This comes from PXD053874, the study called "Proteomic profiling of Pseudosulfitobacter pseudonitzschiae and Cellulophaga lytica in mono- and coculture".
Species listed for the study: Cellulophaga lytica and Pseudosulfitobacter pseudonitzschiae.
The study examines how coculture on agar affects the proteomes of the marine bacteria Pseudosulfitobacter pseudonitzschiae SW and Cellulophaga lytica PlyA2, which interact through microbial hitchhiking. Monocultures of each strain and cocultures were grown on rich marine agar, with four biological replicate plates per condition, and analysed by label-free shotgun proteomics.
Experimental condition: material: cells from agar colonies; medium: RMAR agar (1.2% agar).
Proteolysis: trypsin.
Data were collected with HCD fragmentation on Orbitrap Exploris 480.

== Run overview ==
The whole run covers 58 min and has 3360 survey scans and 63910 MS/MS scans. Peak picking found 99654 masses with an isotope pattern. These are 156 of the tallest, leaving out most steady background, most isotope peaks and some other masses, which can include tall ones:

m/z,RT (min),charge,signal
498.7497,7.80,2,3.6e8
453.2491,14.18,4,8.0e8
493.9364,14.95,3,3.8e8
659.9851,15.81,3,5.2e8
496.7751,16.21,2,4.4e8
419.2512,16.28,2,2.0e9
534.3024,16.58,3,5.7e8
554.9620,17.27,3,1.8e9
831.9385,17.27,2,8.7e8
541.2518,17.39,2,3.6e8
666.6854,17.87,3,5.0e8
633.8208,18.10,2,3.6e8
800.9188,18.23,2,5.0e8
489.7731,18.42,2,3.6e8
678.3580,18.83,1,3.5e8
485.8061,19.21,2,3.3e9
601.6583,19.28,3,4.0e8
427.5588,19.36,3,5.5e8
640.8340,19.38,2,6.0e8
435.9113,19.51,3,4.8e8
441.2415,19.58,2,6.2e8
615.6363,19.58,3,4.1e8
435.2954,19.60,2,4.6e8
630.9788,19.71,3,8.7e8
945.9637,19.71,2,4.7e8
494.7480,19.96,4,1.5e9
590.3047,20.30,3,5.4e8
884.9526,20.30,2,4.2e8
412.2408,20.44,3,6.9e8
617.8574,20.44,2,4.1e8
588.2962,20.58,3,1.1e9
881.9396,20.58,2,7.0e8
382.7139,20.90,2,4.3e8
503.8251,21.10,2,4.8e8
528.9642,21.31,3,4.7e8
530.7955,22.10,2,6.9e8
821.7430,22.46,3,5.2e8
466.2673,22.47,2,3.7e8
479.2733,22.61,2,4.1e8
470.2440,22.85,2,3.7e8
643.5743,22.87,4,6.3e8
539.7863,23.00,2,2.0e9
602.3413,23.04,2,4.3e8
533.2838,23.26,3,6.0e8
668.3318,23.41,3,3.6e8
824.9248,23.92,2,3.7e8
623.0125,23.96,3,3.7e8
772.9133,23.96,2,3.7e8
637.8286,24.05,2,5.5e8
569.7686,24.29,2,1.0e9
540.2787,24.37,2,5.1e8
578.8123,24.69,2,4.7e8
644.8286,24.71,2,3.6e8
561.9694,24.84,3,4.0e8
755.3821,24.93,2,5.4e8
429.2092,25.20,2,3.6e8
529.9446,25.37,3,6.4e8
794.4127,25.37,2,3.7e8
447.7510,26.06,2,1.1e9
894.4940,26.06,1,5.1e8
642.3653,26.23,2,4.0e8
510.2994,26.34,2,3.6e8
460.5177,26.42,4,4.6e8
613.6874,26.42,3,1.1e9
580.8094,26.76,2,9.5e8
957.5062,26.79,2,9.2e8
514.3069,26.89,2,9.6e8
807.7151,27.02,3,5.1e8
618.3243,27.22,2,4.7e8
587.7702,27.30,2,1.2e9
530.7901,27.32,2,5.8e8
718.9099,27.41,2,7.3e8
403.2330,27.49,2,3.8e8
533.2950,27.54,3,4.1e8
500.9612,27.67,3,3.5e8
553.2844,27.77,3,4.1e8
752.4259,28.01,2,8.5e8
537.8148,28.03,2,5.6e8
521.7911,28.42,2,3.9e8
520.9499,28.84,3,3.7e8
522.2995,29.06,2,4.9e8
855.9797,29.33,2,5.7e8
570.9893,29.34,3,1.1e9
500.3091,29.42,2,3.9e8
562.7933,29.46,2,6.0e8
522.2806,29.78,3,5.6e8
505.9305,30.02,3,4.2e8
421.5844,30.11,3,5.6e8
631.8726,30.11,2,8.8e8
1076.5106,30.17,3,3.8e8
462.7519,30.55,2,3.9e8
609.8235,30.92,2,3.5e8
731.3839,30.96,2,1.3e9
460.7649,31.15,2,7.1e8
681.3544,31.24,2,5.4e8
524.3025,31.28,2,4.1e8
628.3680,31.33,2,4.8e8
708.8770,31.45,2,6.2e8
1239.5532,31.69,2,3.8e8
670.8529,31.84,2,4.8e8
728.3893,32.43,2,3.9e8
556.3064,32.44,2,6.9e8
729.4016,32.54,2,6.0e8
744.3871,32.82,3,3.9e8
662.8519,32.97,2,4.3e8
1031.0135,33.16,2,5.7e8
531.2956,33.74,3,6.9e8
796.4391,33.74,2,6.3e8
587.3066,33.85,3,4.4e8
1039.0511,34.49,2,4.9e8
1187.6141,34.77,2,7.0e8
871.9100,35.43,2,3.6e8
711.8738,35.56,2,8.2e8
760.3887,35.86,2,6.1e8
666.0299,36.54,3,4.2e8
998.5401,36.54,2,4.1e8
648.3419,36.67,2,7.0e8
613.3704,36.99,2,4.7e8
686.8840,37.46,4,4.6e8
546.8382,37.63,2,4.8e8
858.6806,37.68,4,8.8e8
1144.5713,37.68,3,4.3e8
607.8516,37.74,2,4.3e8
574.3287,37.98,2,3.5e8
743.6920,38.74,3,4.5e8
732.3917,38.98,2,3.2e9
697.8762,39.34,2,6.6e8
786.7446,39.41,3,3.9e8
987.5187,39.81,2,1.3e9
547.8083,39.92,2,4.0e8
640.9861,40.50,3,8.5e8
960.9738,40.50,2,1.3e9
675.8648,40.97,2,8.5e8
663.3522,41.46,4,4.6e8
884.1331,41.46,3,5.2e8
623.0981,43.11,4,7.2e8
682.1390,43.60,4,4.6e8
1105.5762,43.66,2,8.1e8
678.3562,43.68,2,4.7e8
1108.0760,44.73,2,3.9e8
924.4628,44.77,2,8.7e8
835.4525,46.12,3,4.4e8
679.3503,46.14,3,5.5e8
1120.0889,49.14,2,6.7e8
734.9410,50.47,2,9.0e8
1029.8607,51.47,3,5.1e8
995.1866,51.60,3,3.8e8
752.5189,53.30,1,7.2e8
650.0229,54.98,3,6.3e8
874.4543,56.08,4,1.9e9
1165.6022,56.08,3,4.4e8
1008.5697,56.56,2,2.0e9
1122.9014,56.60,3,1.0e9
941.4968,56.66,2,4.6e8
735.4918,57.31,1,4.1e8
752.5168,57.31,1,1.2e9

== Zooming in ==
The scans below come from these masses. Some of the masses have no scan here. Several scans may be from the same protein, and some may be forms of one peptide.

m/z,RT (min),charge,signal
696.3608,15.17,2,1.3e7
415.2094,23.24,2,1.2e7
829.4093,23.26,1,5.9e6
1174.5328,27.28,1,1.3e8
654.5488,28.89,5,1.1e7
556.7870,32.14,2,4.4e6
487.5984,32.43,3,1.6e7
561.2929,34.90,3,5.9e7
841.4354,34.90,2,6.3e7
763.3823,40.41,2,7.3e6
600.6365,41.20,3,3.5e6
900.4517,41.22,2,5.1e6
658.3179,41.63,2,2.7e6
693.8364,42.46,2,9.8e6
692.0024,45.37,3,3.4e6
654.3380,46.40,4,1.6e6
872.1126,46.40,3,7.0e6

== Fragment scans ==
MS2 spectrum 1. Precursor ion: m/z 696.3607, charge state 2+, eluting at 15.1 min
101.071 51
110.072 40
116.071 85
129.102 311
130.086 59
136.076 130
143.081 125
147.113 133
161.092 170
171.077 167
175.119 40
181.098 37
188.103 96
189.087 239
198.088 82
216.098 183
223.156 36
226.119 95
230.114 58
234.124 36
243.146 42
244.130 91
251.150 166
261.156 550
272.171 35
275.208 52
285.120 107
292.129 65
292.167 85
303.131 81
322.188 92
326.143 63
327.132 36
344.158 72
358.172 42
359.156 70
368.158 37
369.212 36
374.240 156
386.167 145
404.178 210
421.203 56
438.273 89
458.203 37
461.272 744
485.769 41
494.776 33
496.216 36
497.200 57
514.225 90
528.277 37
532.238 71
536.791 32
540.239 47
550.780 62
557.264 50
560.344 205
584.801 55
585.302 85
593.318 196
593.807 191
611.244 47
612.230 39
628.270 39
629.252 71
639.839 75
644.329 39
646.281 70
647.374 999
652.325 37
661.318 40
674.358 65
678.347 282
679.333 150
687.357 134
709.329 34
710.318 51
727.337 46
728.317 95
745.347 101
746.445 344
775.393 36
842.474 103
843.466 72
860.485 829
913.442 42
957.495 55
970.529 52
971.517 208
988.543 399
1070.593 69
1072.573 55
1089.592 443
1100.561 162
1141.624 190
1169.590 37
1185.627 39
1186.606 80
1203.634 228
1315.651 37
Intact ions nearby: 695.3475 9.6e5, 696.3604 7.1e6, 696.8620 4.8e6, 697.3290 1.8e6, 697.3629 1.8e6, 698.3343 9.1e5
Peak assignments: 147.113: y1+ | 261.156: y2+ | 374.240: y3+ | 461.272: y4+ | 560.344: y5+ | 647.374: y6+ | 746.445: y7+ | 860.485: y8+ | 988.543: y9+ | 494.776: y9++ | 1089.592: y10+ | 1203.634: y11+ | 189.087: b2+ | 303.131: b3+ | 404.178: b4+ | 532.238: b5+ | 646.281: b6+ | 745.347: b7+ | 129.102: y1-H2O+ | 130.086: y1-NH3+ | 243.146: y2-H2O+ | 244.130: y2-NH3+ | 842.474: y8-H2O+ | 843.466: y8-NH3+ | 970.529: y9-H2O+ | 971.517: y9-NH3+ | 485.769: y9-H2O++ | 1072.573: y10-NH3+ | 536.791: y10-NH3++ | 1185.627: y11-H2O+ | 1186.606: y11-NH3+ | 593.318: y11-H2O++ | 593.807: y11-NH3++ | 644.329: y12-NH3++ | 171.077: b2-H2O+ | 285.120: b3-H2O+ | 386.167: b4-H2O+ | 514.225: b5-H2O+ | 628.270: b6-H2O+ | 629.252: b6-NH3+ | 727.337: b7-H2O+ | 728.317: b7-NH3+ | 913.442: b9-H2O+ | 161.092: a2+ | 687.357: prec-H2O++ | 188.103: internal TN-CO | 198.088: internal TN-H2O | 216.098: internal TN | 230.114: internal TQ | 344.158: internal NTQ | 458.203: internal NTQN | 101.071: Imm-Q
Sequences that fit:
  STNTQNVSVSINK | confident

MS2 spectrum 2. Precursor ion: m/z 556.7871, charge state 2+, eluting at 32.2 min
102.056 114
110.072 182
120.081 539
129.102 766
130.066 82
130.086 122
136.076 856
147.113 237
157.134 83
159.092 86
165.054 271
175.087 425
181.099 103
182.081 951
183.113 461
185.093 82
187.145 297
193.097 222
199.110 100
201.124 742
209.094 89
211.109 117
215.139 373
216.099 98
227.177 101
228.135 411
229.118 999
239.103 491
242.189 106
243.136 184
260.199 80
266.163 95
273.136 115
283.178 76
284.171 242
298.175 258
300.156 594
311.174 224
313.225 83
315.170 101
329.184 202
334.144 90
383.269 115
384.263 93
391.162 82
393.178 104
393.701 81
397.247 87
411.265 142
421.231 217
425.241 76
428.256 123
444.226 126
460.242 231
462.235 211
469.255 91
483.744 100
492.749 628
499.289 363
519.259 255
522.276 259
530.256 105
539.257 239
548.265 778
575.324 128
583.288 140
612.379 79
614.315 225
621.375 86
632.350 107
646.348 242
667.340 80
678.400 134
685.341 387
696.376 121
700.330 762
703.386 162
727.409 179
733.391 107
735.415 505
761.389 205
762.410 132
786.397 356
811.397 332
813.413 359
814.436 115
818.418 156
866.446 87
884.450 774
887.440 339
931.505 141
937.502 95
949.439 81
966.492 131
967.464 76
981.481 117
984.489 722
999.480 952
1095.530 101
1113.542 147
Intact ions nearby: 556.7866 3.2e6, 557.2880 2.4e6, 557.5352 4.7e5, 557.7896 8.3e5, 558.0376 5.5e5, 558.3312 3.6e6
Peak assignments: 182.081: y1+ | 239.103: y2+ | 700.330: y6+ | 813.413: y7+ | 884.450: y8+ | 999.480: y9+ | 229.118: b2+ | 300.156: b3+ | 866.446: y8-H2O+ | 211.109: b2-H2O+ | 298.175: b6-NH3++ | 201.124: a2+ | 313.225: internal ALK | 384.263: internal ALKA | 391.162: internal ADFG | 462.235: internal KADF | 120.081: Imm-F | 136.076: Imm-Y
Sequences that fit:
  IDALKADFGY | confident

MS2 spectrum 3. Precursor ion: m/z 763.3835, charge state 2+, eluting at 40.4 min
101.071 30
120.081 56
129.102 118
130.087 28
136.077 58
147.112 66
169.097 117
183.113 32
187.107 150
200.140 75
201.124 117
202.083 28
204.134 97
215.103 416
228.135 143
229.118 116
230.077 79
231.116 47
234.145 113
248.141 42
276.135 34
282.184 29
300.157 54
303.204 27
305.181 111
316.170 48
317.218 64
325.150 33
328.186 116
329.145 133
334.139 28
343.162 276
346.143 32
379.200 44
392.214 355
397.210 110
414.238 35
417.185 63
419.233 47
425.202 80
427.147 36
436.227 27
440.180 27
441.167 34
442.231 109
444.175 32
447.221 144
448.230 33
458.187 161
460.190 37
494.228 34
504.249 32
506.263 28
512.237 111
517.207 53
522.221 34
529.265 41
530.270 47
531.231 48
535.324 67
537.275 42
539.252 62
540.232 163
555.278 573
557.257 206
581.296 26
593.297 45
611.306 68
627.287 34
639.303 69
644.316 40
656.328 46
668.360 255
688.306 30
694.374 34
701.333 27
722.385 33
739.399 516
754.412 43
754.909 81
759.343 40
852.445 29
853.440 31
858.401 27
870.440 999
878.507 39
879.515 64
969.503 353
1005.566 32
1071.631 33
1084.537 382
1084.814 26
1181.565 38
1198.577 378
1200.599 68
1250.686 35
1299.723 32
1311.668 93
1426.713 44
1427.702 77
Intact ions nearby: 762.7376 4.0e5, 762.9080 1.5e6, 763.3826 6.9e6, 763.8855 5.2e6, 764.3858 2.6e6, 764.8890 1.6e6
Peak assignments: 147.112: y1+ | 234.145: y2+ | 305.181: y3+ | 392.214: y4+ | 555.278: y5+ | 668.360: y6+ | 739.399: y7+ | 870.440: y8+ | 969.503: y9+ | 1084.537: y10+ | 1198.577: y11+ | 1311.668: y12+ | 215.103: b2+ | 328.186: b3+ | 442.231: b4+ | 557.257: b5+ | 656.328: b6+ | 858.401: b8+ | 129.102: y1-H2O+ | 130.087: y1-NH3+ | 537.275: y5-H2O+ | 1181.565: y11-NH3+ | 425.202: b4-NH3+ | 539.252: b5-H2O+ | 540.232: b5-NH3+ | 639.303: b6-NH3+ | 187.107: a2+ | 414.238: a4+ | 529.265: a5+ | 200.140: internal LN-CO | 201.124: internal DL-CO | 202.083: internal ND-CO | 228.135: internal LN | 229.118: internal DL | 230.077: internal ND | 231.116: internal VM | 316.170: internal MAI | 329.145: internal NDV | 343.162: internal DLN | 346.143: internal DVM | 458.187: internal DLND | 460.190: internal NDVM | 136.077: Imm-Y
Sequences that fit:
  VDLNDVMAIYSASK | confident

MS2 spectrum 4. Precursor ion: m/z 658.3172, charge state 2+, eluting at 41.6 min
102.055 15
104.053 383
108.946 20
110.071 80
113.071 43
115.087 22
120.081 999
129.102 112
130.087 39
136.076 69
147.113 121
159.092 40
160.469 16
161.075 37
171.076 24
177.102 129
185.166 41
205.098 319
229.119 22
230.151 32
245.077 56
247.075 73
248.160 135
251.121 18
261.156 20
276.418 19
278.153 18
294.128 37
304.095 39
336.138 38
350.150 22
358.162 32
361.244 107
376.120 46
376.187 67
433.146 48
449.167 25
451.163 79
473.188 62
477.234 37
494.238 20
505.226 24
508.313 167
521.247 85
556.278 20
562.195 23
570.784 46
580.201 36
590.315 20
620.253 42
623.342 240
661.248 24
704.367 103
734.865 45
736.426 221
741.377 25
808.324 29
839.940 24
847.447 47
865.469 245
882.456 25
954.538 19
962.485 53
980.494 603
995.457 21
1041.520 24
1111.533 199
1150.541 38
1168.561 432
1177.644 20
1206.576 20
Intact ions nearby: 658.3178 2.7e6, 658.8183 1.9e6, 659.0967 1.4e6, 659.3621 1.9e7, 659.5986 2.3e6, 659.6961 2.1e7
Peak assignments: 147.113: y1+ | 248.160: y2+ | 361.244: y3+ | 508.313: y4+ | 623.342: y5+ | 736.426: y6+ | 865.469: y7+ | 980.494: y8+ | 1111.533: y9+ | 556.278: y9++ | 1168.561: y10+ | 205.098: b2+ | 336.138: b3+ | 451.163: b4+ | 580.201: b5+ | 808.324: b7+ | 129.102: y1-H2O+ | 130.087: y1-NH3+ | 230.151: y2-H2O+ | 847.447: y7-H2O+ | 962.485: y8-H2O+ | 1150.541: y10-H2O+ | 562.195: b5-H2O+ | 177.102: a2+ | 229.119: internal ID | 245.077: internal DE | 247.075: internal MD | 304.095: internal GMD | 358.162: internal DEI | 376.120: internal MDE | 376.187: internal IDF | 473.188: internal DEID | 477.234: internal DFLT | 102.055: Imm-E | 104.053: Imm-M | 120.081: Imm-F
Sequences that fit:
  FGMDEIDFLTK | confident

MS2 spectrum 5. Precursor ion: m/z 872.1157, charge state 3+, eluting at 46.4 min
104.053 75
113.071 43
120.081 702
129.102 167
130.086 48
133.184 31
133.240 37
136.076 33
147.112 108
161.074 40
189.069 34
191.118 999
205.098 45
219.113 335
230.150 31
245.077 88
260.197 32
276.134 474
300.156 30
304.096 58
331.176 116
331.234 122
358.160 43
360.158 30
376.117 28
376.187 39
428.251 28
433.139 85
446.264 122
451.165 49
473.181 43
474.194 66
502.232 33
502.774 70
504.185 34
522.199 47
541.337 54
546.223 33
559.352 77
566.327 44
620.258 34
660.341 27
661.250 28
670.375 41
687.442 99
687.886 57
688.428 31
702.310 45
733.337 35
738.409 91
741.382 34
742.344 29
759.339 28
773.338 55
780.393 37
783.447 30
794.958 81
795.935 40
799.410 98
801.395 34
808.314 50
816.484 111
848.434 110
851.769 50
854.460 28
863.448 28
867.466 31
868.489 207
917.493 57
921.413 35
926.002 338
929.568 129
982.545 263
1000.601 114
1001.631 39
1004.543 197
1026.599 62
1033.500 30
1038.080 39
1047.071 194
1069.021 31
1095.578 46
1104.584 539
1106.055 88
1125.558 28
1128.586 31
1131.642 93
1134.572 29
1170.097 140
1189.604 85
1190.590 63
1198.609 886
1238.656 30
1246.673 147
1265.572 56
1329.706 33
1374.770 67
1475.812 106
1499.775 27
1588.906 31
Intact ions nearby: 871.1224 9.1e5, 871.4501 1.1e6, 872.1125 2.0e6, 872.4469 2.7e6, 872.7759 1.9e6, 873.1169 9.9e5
Peak assignments: 147.112: y1+ | 260.197: y2+ | 331.234: y3+ | 446.264: y4+ | 559.352: y5+ | 687.442: y6+ | 816.484: y7+ | 929.568: y8+ | 1000.601: y9+ | 1131.642: y10+ | 566.327: y10++ | 1246.673: y11+ | 1374.770: y12+ | 687.886: y12++ | 1475.812: y13+ | 738.409: y13++ | 1588.906: y14+ | 794.958: y14++ | 868.489: y15++ | 926.002: y16++ | 982.545: y17++ | 1047.071: y18++ | 1104.584: y19++ | 1170.097: y20++ | 1198.609: y21++ | 799.410: y21+++ | 848.434: y22+++ | 219.113: b2+ | 276.134: b3+ | 522.199: b5+ | 742.344: b13++ | 129.102: y1-H2O+ | 130.086: y1-NH3+ | 428.251: y4-H2O+ | 541.337: y5-H2O+ | 917.493: y16-NH3++ | 1095.578: y19-H2O++ | 1189.604: y21-H2O++ | 733.337: b13-H2O++ | 191.118: a2+ | 161.074: internal GM-CO | 189.069: internal GM | 205.098: internal FG | 230.150: internal TK | 245.077: internal DE | 300.156: internal IDA | 304.096: internal GMD | 358.160: internal DEI | 376.117: internal MDE | 376.187: internal IDF | 433.139: internal GMDE | 451.165: internal FGMD | 104.053: Imm-M | 120.081: Imm-F
Sequences that fit:
  AFGMDEIDFLTKDMALEKIDALK | confident

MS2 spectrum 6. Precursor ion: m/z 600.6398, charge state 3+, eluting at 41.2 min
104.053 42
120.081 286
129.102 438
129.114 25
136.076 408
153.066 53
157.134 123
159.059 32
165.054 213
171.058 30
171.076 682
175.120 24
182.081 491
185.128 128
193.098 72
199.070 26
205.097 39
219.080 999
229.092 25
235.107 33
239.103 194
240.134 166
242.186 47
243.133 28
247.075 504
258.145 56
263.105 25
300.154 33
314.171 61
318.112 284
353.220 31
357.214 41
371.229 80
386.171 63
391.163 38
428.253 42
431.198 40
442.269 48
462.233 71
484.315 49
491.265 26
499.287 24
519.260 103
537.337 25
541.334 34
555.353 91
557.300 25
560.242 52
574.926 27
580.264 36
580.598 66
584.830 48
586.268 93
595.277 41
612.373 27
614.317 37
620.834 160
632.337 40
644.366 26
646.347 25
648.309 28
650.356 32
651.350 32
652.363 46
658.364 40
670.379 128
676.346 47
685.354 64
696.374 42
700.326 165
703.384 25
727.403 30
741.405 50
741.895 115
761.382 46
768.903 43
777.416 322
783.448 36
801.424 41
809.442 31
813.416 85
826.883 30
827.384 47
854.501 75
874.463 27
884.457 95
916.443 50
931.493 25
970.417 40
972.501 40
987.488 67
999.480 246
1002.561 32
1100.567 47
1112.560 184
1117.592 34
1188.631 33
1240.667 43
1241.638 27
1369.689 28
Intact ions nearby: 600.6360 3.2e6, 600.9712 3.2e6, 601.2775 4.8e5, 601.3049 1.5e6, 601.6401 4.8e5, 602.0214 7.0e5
Compared with scan 2, this peptide measures about 687.34 Da heavier. Recurring here: that scan's y1+, y2+, y6+, y7+, y8+ and y9+. Shifted by that mass: that scan's b2+ to 916.443 (b8+ here), b3+ to 987.488 (b9+ here).
Peak assignments: 182.081: y1+ | 239.103: y2+ | 386.171: y3+ | 700.326: y6+ | 813.416: y7+ | 884.457: y8+ | 999.480: y9+ | 1112.560: y10+ | 1240.667: y11+ | 620.834: y11++ | 1369.689: y12+ | 685.354: y12++ | 741.895: y13++ | 777.416: y14++ | 247.075: b2+ | 318.112: b3+ | 431.198: b4+ | 560.242: b5+ | 801.424: b7+ | 916.443: b8+ | 987.488: b9+ | 1100.567: b10+ | 650.356: b12++ | 676.346: y12-H2O++ | 768.903: y14-NH3++ | 219.080: a2+ | 157.134: internal AL-CO | 185.128: internal AL | 205.097: internal FG | 235.107: internal DF-CO | 240.134: internal EK-H2O | 242.186: internal KI | 243.133: internal LE | 258.145: internal EK | 263.105: internal DF | 300.154: internal IDA | 314.171: internal ALE | 353.220: internal LEK-H2O | 357.214: internal KID | 371.229: internal LEK | 391.163: internal ADFG | 428.253: internal KIDA | 442.269: internal ALEK | 462.233: internal KADF | 484.315: internal LEKI | 104.053: Imm-M | 120.081: Imm-F | 136.076: Imm-Y
Sequences that fit:
  DMALEKIDALKADFGY | probable

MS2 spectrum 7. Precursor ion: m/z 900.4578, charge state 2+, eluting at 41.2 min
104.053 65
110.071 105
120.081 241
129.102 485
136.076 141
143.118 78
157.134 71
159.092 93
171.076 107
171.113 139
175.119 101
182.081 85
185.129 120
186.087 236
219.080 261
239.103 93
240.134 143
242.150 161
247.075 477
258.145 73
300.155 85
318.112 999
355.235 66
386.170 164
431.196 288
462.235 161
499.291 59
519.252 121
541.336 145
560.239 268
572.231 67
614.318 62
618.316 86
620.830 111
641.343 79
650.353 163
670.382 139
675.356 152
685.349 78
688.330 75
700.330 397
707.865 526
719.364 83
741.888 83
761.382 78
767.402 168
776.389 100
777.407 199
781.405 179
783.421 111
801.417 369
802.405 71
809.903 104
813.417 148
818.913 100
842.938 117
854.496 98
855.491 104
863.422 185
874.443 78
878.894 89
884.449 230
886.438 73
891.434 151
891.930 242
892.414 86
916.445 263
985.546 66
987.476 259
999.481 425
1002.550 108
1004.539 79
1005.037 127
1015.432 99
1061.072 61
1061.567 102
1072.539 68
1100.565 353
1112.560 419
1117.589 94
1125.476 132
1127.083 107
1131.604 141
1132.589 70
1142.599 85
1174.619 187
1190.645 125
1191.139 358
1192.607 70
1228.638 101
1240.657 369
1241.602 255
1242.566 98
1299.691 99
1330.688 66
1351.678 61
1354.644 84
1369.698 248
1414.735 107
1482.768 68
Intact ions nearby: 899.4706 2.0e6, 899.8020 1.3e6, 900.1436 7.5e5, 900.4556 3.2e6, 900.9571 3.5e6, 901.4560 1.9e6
Same neutral mass as scan 6, at another charge and at about the same time. Shared peaks include that scan's y9+, y10+, y11+, y11++, y12+, y12++, y13++ and y14++.
Peak assignments: 182.081: y1+ | 239.103: y2+ | 386.170: y3+ | 572.231: y5+ | 700.330: y6+ | 813.417: y7+ | 884.449: y8+ | 999.481: y9+ | 1112.560: y10+ | 1240.657: y11+ | 620.830: y11++ | 1369.698: y12+ | 685.349: y12++ | 1482.768: y13+ | 741.888: y13++ | 777.407: y14++ | 842.938: y15++ | 247.075: b2+ | 318.112: b3+ | 431.196: b4+ | 560.239: b5+ | 688.330: b6+ | 801.417: b7+ | 916.445: b8+ | 987.476: b9+ | 1100.565: b10+ | 1299.691: b12+ | 650.353: b12++ | 1414.735: b13+ | 707.865: b13++ | 781.405: b14++ | 809.903: b15++ | 1351.678: y12-H2O+ | 641.343: b12-H2O++ | 219.080: a2+ | 891.434: prec-H2O++ | 891.930: prec-NH3++ | 157.134: internal AL-CO | 185.129: internal AL | 240.134: internal EK-H2O | 258.145: internal EK | 300.155: internal IDA | 462.235: internal KADF | 104.053: Imm-M | 120.081: Imm-F | 136.076: Imm-Y
Sequences that fit:
  DMALEKIDALKADFGY | probable

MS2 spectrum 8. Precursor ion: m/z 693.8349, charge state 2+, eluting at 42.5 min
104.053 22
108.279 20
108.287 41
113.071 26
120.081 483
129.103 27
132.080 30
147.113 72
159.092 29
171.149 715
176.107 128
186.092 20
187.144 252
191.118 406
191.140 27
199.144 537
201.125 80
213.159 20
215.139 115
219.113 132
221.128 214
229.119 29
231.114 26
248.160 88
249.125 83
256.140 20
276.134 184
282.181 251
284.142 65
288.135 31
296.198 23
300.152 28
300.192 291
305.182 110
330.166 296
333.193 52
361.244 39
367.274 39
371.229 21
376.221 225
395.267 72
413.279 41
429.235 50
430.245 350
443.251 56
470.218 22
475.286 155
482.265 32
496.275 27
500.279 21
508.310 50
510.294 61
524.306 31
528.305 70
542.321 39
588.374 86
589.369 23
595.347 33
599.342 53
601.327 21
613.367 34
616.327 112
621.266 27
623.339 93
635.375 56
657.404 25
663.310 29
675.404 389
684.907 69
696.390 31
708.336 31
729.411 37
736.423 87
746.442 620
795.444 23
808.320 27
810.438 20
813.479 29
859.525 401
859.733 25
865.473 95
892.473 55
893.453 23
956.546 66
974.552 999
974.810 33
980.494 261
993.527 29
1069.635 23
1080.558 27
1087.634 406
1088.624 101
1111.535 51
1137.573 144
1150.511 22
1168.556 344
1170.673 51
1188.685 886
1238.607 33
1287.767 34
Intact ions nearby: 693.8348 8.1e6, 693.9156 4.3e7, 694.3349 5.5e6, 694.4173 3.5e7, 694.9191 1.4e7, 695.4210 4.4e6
Compared with scan 4, the neutral mass is about 71.04 Da heavier. Shared peaks include scan 4's y3+, y4+, y5+, y6+, y7+, y8+, y9+ and y10+. Moved by the same mass: that scan's b2+ to 276.134 (b3+ here).
Peak assignments: 147.113: y1+ | 248.160: y2+ | 361.244: y3+ | 508.310: y4+ | 623.339: y5+ | 736.423: y6+ | 865.473: y7+ | 980.494: y8+ | 1111.535: y9+ | 1168.556: y10+ | 219.113: b2+ | 276.134: b3+ | 129.103: y1-H2O+ | 191.118: a2+ | 104.053: Imm-M | 120.081: Imm-F
Sequences that fit:
  AFGMDEIDFLTK | confident
Looks chimeric with: VVTLDLASLVAGTK (2+), giving 199.144: b2+ | 300.192: b3+ | 305.182: y3+ | 376.221: y4+ | 413.279: b4+ | 475.286: y5+ | 528.305: b5+ | 588.374: y6+ | 675.404: y7+ | 746.442: y8+ | 859.525: y9+ | 974.552: y10+ | 1087.634: y11+ | 1188.685: y12+

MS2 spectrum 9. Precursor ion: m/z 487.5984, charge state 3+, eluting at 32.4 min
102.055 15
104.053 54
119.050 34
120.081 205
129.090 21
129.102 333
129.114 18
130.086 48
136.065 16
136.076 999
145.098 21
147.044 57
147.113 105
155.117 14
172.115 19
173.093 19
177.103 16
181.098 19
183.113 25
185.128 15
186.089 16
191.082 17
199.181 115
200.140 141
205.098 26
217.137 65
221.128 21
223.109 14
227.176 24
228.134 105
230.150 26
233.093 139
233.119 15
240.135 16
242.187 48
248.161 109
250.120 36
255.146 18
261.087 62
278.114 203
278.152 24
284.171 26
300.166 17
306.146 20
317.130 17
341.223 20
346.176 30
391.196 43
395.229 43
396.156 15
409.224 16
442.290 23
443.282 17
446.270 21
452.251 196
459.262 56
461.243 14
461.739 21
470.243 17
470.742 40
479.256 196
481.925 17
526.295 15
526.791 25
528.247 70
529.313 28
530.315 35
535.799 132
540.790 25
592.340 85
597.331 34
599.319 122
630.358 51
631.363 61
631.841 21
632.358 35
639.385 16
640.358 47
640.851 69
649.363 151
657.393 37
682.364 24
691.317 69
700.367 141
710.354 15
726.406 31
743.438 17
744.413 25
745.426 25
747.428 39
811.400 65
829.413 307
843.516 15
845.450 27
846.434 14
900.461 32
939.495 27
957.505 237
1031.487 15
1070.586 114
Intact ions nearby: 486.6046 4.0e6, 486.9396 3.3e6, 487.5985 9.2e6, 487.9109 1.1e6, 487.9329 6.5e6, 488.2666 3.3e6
Peak assignments: 147.113: y1+ | 248.161: y2+ | 395.229: y3+ | 452.251: y4+ | 599.319: y5+ | 300.166: y5++ | 700.367: y6+ | 829.413: y7+ | 957.505: y8+ | 479.256: y8++ | 1070.586: y9+ | 535.799: y9++ | 592.340: y10++ | 649.363: y11++ | 278.114: b2+ | 391.196: b3+ | 129.102: y1-H2O+ | 130.086: y1-NH3+ | 230.150: y2-H2O+ | 811.400: y7-H2O+ | 939.495: y8-H2O+ | 470.742: y8-NH3++ | 526.791: y9-H2O++ | 640.358: y11-H2O++ | 640.851: y11-NH3++ | 261.087: b2-NH3+ | 250.120: a2+ | 481.925: prec-NH3+++ | 177.103: internal FG-CO | 199.181: internal II-CO | 200.140: internal NI-CO | 205.098: internal FG | 227.176: internal II | 228.134: internal NI | 242.187: internal IK | 306.146: internal TFG | 102.055: Imm-E | 120.081: Imm-F | 136.076: Imm-Y
Sequences that fit:
  YNIIKETFGFTK | confident

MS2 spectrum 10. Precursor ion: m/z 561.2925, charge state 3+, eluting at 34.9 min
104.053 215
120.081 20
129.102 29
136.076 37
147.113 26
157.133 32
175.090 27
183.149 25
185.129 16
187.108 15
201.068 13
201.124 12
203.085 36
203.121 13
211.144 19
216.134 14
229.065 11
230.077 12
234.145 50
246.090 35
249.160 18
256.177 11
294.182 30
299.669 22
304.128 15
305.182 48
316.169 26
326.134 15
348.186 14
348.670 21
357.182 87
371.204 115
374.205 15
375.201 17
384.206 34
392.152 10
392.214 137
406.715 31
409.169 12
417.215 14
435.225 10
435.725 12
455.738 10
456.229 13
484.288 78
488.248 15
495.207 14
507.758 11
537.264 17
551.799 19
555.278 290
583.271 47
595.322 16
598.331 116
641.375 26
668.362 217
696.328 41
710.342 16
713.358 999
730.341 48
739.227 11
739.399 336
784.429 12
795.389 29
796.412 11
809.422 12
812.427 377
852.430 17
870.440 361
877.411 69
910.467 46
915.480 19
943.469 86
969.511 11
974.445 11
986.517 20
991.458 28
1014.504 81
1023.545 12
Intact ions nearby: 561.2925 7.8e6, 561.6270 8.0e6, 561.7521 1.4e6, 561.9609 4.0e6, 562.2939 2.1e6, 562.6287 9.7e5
Against scan 3, the neutral mass is about 156.10 Da heavier. Shared peaks include scan 3's y2+, y3+, y4+, y5+, y6+, y7+, y8+ and y9+. Shifted by that mass: scan 3's b2+ to 371.204 (b3+ here), b3+ to 484.288 (b4+ here), b4+ to 598.331 (b5+ here), b5+ to 713.358 (b6+ here), b6+ to 812.427 (b7+ here).
Peak assignments: 147.113: y1+ | 234.145: y2+ | 305.182: y3+ | 392.214: y4+ | 555.278: y5+ | 668.362: y6+ | 739.399: y7+ | 870.440: y8+ | 435.725: y8++ | 969.511: y9+ | 256.177: b2+ | 371.204: b3+ | 484.288: b4+ | 598.331: b5+ | 299.669: b5++ | 713.358: b6+ | 357.182: b6++ | 812.427: b7+ | 406.715: b7++ | 943.469: b8+ | 1014.504: b9+ | 507.758: b9++ | 129.102: y1-H2O+ | 216.134: y2-H2O+ | 374.205: y4-H2O+ | 537.264: y5-H2O+ | 852.430: y8-H2O+ | 120.081: b2-NH3++ | 696.328: b6-NH3+ | 348.670: b6-NH3++ | 784.429: a7+ | 157.133: internal AI-CO | 175.090: internal MA-CO | 185.129: internal AI | 203.085: internal MA | 230.077: internal ND | 316.169: internal MAI | 409.169: internal YSAS | 435.225: internal AIYS | 104.053: Imm-M | 136.076: Imm-Y
Sequences that fit:
  RVDLNDVMAIYSASK | confident
Looks chimeric with: MNFFSSDFK (2+), giving 246.090: b2+ | 294.182: y2+ | 583.271: y5+ | 730.341: y6+ | 877.411: y7+ | 991.458: y8+

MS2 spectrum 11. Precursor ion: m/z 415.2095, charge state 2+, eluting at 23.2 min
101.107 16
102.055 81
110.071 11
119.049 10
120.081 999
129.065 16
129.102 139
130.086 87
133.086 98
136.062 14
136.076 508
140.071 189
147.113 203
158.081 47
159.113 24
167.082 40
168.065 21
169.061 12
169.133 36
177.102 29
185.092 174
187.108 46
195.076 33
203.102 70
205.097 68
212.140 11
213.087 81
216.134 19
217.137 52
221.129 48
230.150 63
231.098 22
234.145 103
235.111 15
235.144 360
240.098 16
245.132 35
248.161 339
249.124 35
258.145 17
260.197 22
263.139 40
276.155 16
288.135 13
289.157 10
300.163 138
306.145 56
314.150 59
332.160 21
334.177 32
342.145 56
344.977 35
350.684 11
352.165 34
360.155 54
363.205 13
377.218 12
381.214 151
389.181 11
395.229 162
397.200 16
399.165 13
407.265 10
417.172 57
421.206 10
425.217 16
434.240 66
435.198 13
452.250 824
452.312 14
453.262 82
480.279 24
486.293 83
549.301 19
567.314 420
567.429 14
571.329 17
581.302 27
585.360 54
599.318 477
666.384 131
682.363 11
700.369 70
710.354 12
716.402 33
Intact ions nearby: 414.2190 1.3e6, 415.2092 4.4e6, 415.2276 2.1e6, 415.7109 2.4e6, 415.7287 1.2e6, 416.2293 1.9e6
Compared with scan 9, this peptide measures about 631.37 Da lighter. Shared peaks include scan 9's y1+, y2+, y3+, y4+, y5+, y5++ and y6+.
Peak assignments: 147.113: y1+ | 248.161: y2+ | 395.229: y3+ | 452.250: y4+ | 599.318: y5+ | 300.163: y5++ | 700.369: y6+ | 350.684: y6++ | 231.098: b2+ | 129.102: y1-H2O+ | 130.086: y1-NH3+ | 230.150: y2-H2O+ | 377.218: y3-H2O+ | 434.240: y4-H2O+ | 581.302: y5-H2O+ | 213.087: b2-H2O+ | 360.155: b3-H2O+ | 102.055: a1+ | 203.102: a2+ | 177.102: internal FG-CO | 205.097: internal FG | 221.129: internal TF-CO | 249.124: internal TF | 288.135: internal TFG-H2O | 306.145: internal TFG | 352.165: internal FGF | 101.107: Imm-K | 120.081: Imm-F
Sequences that fit:
  ETFGFTK | confident

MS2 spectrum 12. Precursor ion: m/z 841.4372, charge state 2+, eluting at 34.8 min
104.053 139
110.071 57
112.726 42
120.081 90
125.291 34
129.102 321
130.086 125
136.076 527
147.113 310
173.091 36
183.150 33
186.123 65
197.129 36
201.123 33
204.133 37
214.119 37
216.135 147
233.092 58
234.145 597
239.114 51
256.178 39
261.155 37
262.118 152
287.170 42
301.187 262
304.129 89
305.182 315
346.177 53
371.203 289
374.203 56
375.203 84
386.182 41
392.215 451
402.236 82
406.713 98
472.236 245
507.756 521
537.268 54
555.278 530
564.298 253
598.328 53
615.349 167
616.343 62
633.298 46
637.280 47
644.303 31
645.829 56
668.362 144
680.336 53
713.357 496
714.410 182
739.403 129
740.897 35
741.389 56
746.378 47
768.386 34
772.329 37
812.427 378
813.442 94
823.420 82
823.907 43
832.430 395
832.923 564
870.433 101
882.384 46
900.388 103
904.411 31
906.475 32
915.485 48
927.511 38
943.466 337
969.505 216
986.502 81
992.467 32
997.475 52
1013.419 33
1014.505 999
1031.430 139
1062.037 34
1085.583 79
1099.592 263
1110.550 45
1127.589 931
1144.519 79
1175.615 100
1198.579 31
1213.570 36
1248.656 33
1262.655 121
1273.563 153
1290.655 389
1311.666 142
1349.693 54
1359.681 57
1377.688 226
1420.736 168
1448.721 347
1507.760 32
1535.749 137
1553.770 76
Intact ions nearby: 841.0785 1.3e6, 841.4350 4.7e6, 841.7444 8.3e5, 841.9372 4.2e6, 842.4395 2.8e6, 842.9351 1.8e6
Same neutral mass as scan 10, in a different charge state and at about the same time. Recurring here: scan 10's y2+, y3+, y4+, y5+, y6+, y7+, y8+ and y9+.
Peak assignments: 147.113: y1+ | 234.145: y2+ | 305.182: y3+ | 392.215: y4+ | 555.278: y5+ | 668.362: y6+ | 739.403: y7+ | 870.433: y8+ | 969.505: y9+ | 1198.579: y11+ | 1311.666: y12+ | 256.178: b2+ | 371.203: b3+ | 598.328: b5+ | 713.357: b6+ | 812.427: b7+ | 406.713: b7++ | 943.466: b8+ | 472.236: b8++ | 1014.505: b9+ | 507.756: b9++ | 1127.589: b10+ | 564.298: b10++ | 1290.655: b11+ | 645.829: b11++ | 1377.688: b12+ | 1448.721: b13+ | 1535.749: b14+ | 768.386: b14++ | 129.102: y1-H2O+ | 130.086: y1-NH3+ | 216.135: y2-H2O+ | 287.170: y3-H2O+ | 374.203: y4-H2O+ | 537.268: y5-H2O+ | 1507.760: y14-H2O+ | 997.475: b9-NH3+ | 1359.681: b12-H2O+ | 680.336: b12-H2O++ | 1099.592: a10+ | 1262.655: a11+ | 1349.693: a12+ | 832.430: prec-H2O++ | 832.923: prec-NH3++ | 104.053: Imm-M | 136.076: Imm-Y
Sequences that fit:
  RVDLNDVMAIYSASK | confident

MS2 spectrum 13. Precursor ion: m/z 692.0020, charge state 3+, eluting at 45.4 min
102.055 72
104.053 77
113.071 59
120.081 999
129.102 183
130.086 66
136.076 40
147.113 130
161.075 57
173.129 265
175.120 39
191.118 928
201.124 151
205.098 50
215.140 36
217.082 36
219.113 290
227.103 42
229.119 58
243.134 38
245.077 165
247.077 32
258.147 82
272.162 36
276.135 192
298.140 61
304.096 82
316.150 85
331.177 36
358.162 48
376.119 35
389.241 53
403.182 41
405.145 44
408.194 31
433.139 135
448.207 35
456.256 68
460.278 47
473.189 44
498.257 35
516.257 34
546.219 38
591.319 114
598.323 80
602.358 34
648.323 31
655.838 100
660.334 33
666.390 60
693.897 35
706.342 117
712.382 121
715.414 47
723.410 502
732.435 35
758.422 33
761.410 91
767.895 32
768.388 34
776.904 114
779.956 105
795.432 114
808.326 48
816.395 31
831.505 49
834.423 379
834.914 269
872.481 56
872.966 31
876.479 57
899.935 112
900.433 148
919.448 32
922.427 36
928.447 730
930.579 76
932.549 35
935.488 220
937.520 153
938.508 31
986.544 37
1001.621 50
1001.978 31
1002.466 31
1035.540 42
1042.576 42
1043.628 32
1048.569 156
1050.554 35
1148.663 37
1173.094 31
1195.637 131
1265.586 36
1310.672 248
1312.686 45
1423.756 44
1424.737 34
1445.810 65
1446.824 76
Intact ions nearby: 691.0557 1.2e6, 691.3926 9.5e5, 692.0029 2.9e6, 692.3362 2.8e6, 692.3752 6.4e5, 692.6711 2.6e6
Relative to scan 5, this peptide measures about 540.34 Da lighter. Shared peaks include scan 5's b2+, b3+ and y1+. Moved by the same mass, divided by the ion's charge: scan 5's y11+ to 706.342 (y6+ here), y13+ to 935.488 (y8+ here), y14+ to 1048.569 (y9+ here), y15++ to 598.323 (y10++ here), y16++ to 655.838 (y11++ here).
Peak assignments: 147.113: y1+ | 389.241: y3+ | 460.278: y4+ | 591.319: y5+ | 706.342: y6+ | 935.488: y8+ | 1048.569: y9+ | 1195.637: y10+ | 598.323: y10++ | 1310.672: y11+ | 655.838: y11++ | 1423.756: y12+ | 712.382: y12++ | 776.904: y13++ | 928.447: y16++ | 1001.978: y17++ | 219.113: b2+ | 276.135: b3+ | 899.935: b16++ | 129.102: y1-H2O+ | 130.086: y1-NH3+ | 258.147: y2-H2O+ | 767.895: y13-H2O++ | 768.388: y13-NH3++ | 919.448: y16-H2O++ | 191.118: a2+ | 205.098: internal FG | 215.140: internal LT | 217.082: internal DE-CO | 229.119: internal ID | 243.134: internal EI | 245.077: internal DE | 247.077: internal MD | 304.096: internal GMD | 358.162: internal DEI | 376.119: internal MDE | 433.139: internal GMDE | 473.189: internal DEID | 102.055: Imm-E | 104.053: Imm-M | 120.081: Imm-F | 900.433: b16++ M+1
Sequences that fit:
  AFGMDEIDFLTKDMALEK | confident
Looks chimeric with: SLSDLLPEAFAVVKETAKR (3+), giving 175.120: y1+ | 201.124: b2+ | 403.182: b4+ | 732.435: y6+ | 831.505: y7+ | 930.579: y8+ | 1445.810: y13+

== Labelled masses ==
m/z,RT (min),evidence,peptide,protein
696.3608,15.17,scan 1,STNTQNVSVSINK,Biopolymer transport protein ExbD/TolR (F0RDV1)
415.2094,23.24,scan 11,ETFGFTK,Hydrolase of the alpha/beta superfamily protein (F0RES8)
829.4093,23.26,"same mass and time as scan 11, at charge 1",ETFGFTK,Hydrolase of the alpha/beta superfamily protein (F0RES8)
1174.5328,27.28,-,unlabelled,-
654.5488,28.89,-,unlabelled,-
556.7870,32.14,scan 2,IDALKADFGY,Hydrolase of the alpha/beta superfamily protein (F0RES8)
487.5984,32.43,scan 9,YNIIKETFGFTK,Hydrolase of the alpha/beta superfamily protein (F0RES8)
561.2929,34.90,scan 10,RVDLNDVMAIYSASK,Hydrolase of the alpha/beta superfamily protein (F0RES8)
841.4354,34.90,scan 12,RVDLNDVMAIYSASK,Hydrolase of the alpha/beta superfamily protein (F0RES8)
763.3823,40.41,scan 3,VDLNDVMAIYSASK,Hydrolase of the alpha/beta superfamily protein (F0RES8)
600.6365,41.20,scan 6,DMALEKIDALKADFGY,Hydrolase of the alpha/beta superfamily protein (F0RES8)
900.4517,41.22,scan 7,DMALEKIDALKADFGY,Hydrolase of the alpha/beta superfamily protein (F0RES8)
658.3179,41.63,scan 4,FGMDEIDFLTK,Hydrolase of the alpha/beta superfamily protein (F0RES8)
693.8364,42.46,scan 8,AFGMDEIDFLTK,Hydrolase of the alpha/beta superfamily protein (F0RES8)
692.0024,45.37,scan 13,AFGMDEIDFLTKDMALEK,Hydrolase of the alpha/beta superfamily protein (F0RES8)
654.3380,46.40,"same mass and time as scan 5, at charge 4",AFGMDEIDFLTKDMALEKIDALK,Hydrolase of the alpha/beta superfamily protein (F0RES8)
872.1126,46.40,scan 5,AFGMDEIDFLTKDMALEKIDALK,Hydrolase of the alpha/beta superfamily protein (F0RES8)

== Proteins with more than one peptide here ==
- Scans 2, 3, 4, 5, 6, 7, 8, 9, 10, 11, 12 and 13: 10 peptides of Hydrolase of the alpha/beta superfamily protein (Celly_1054, F0RES8). These scans cover residues 275-301 and 350-377 of its 377 residues.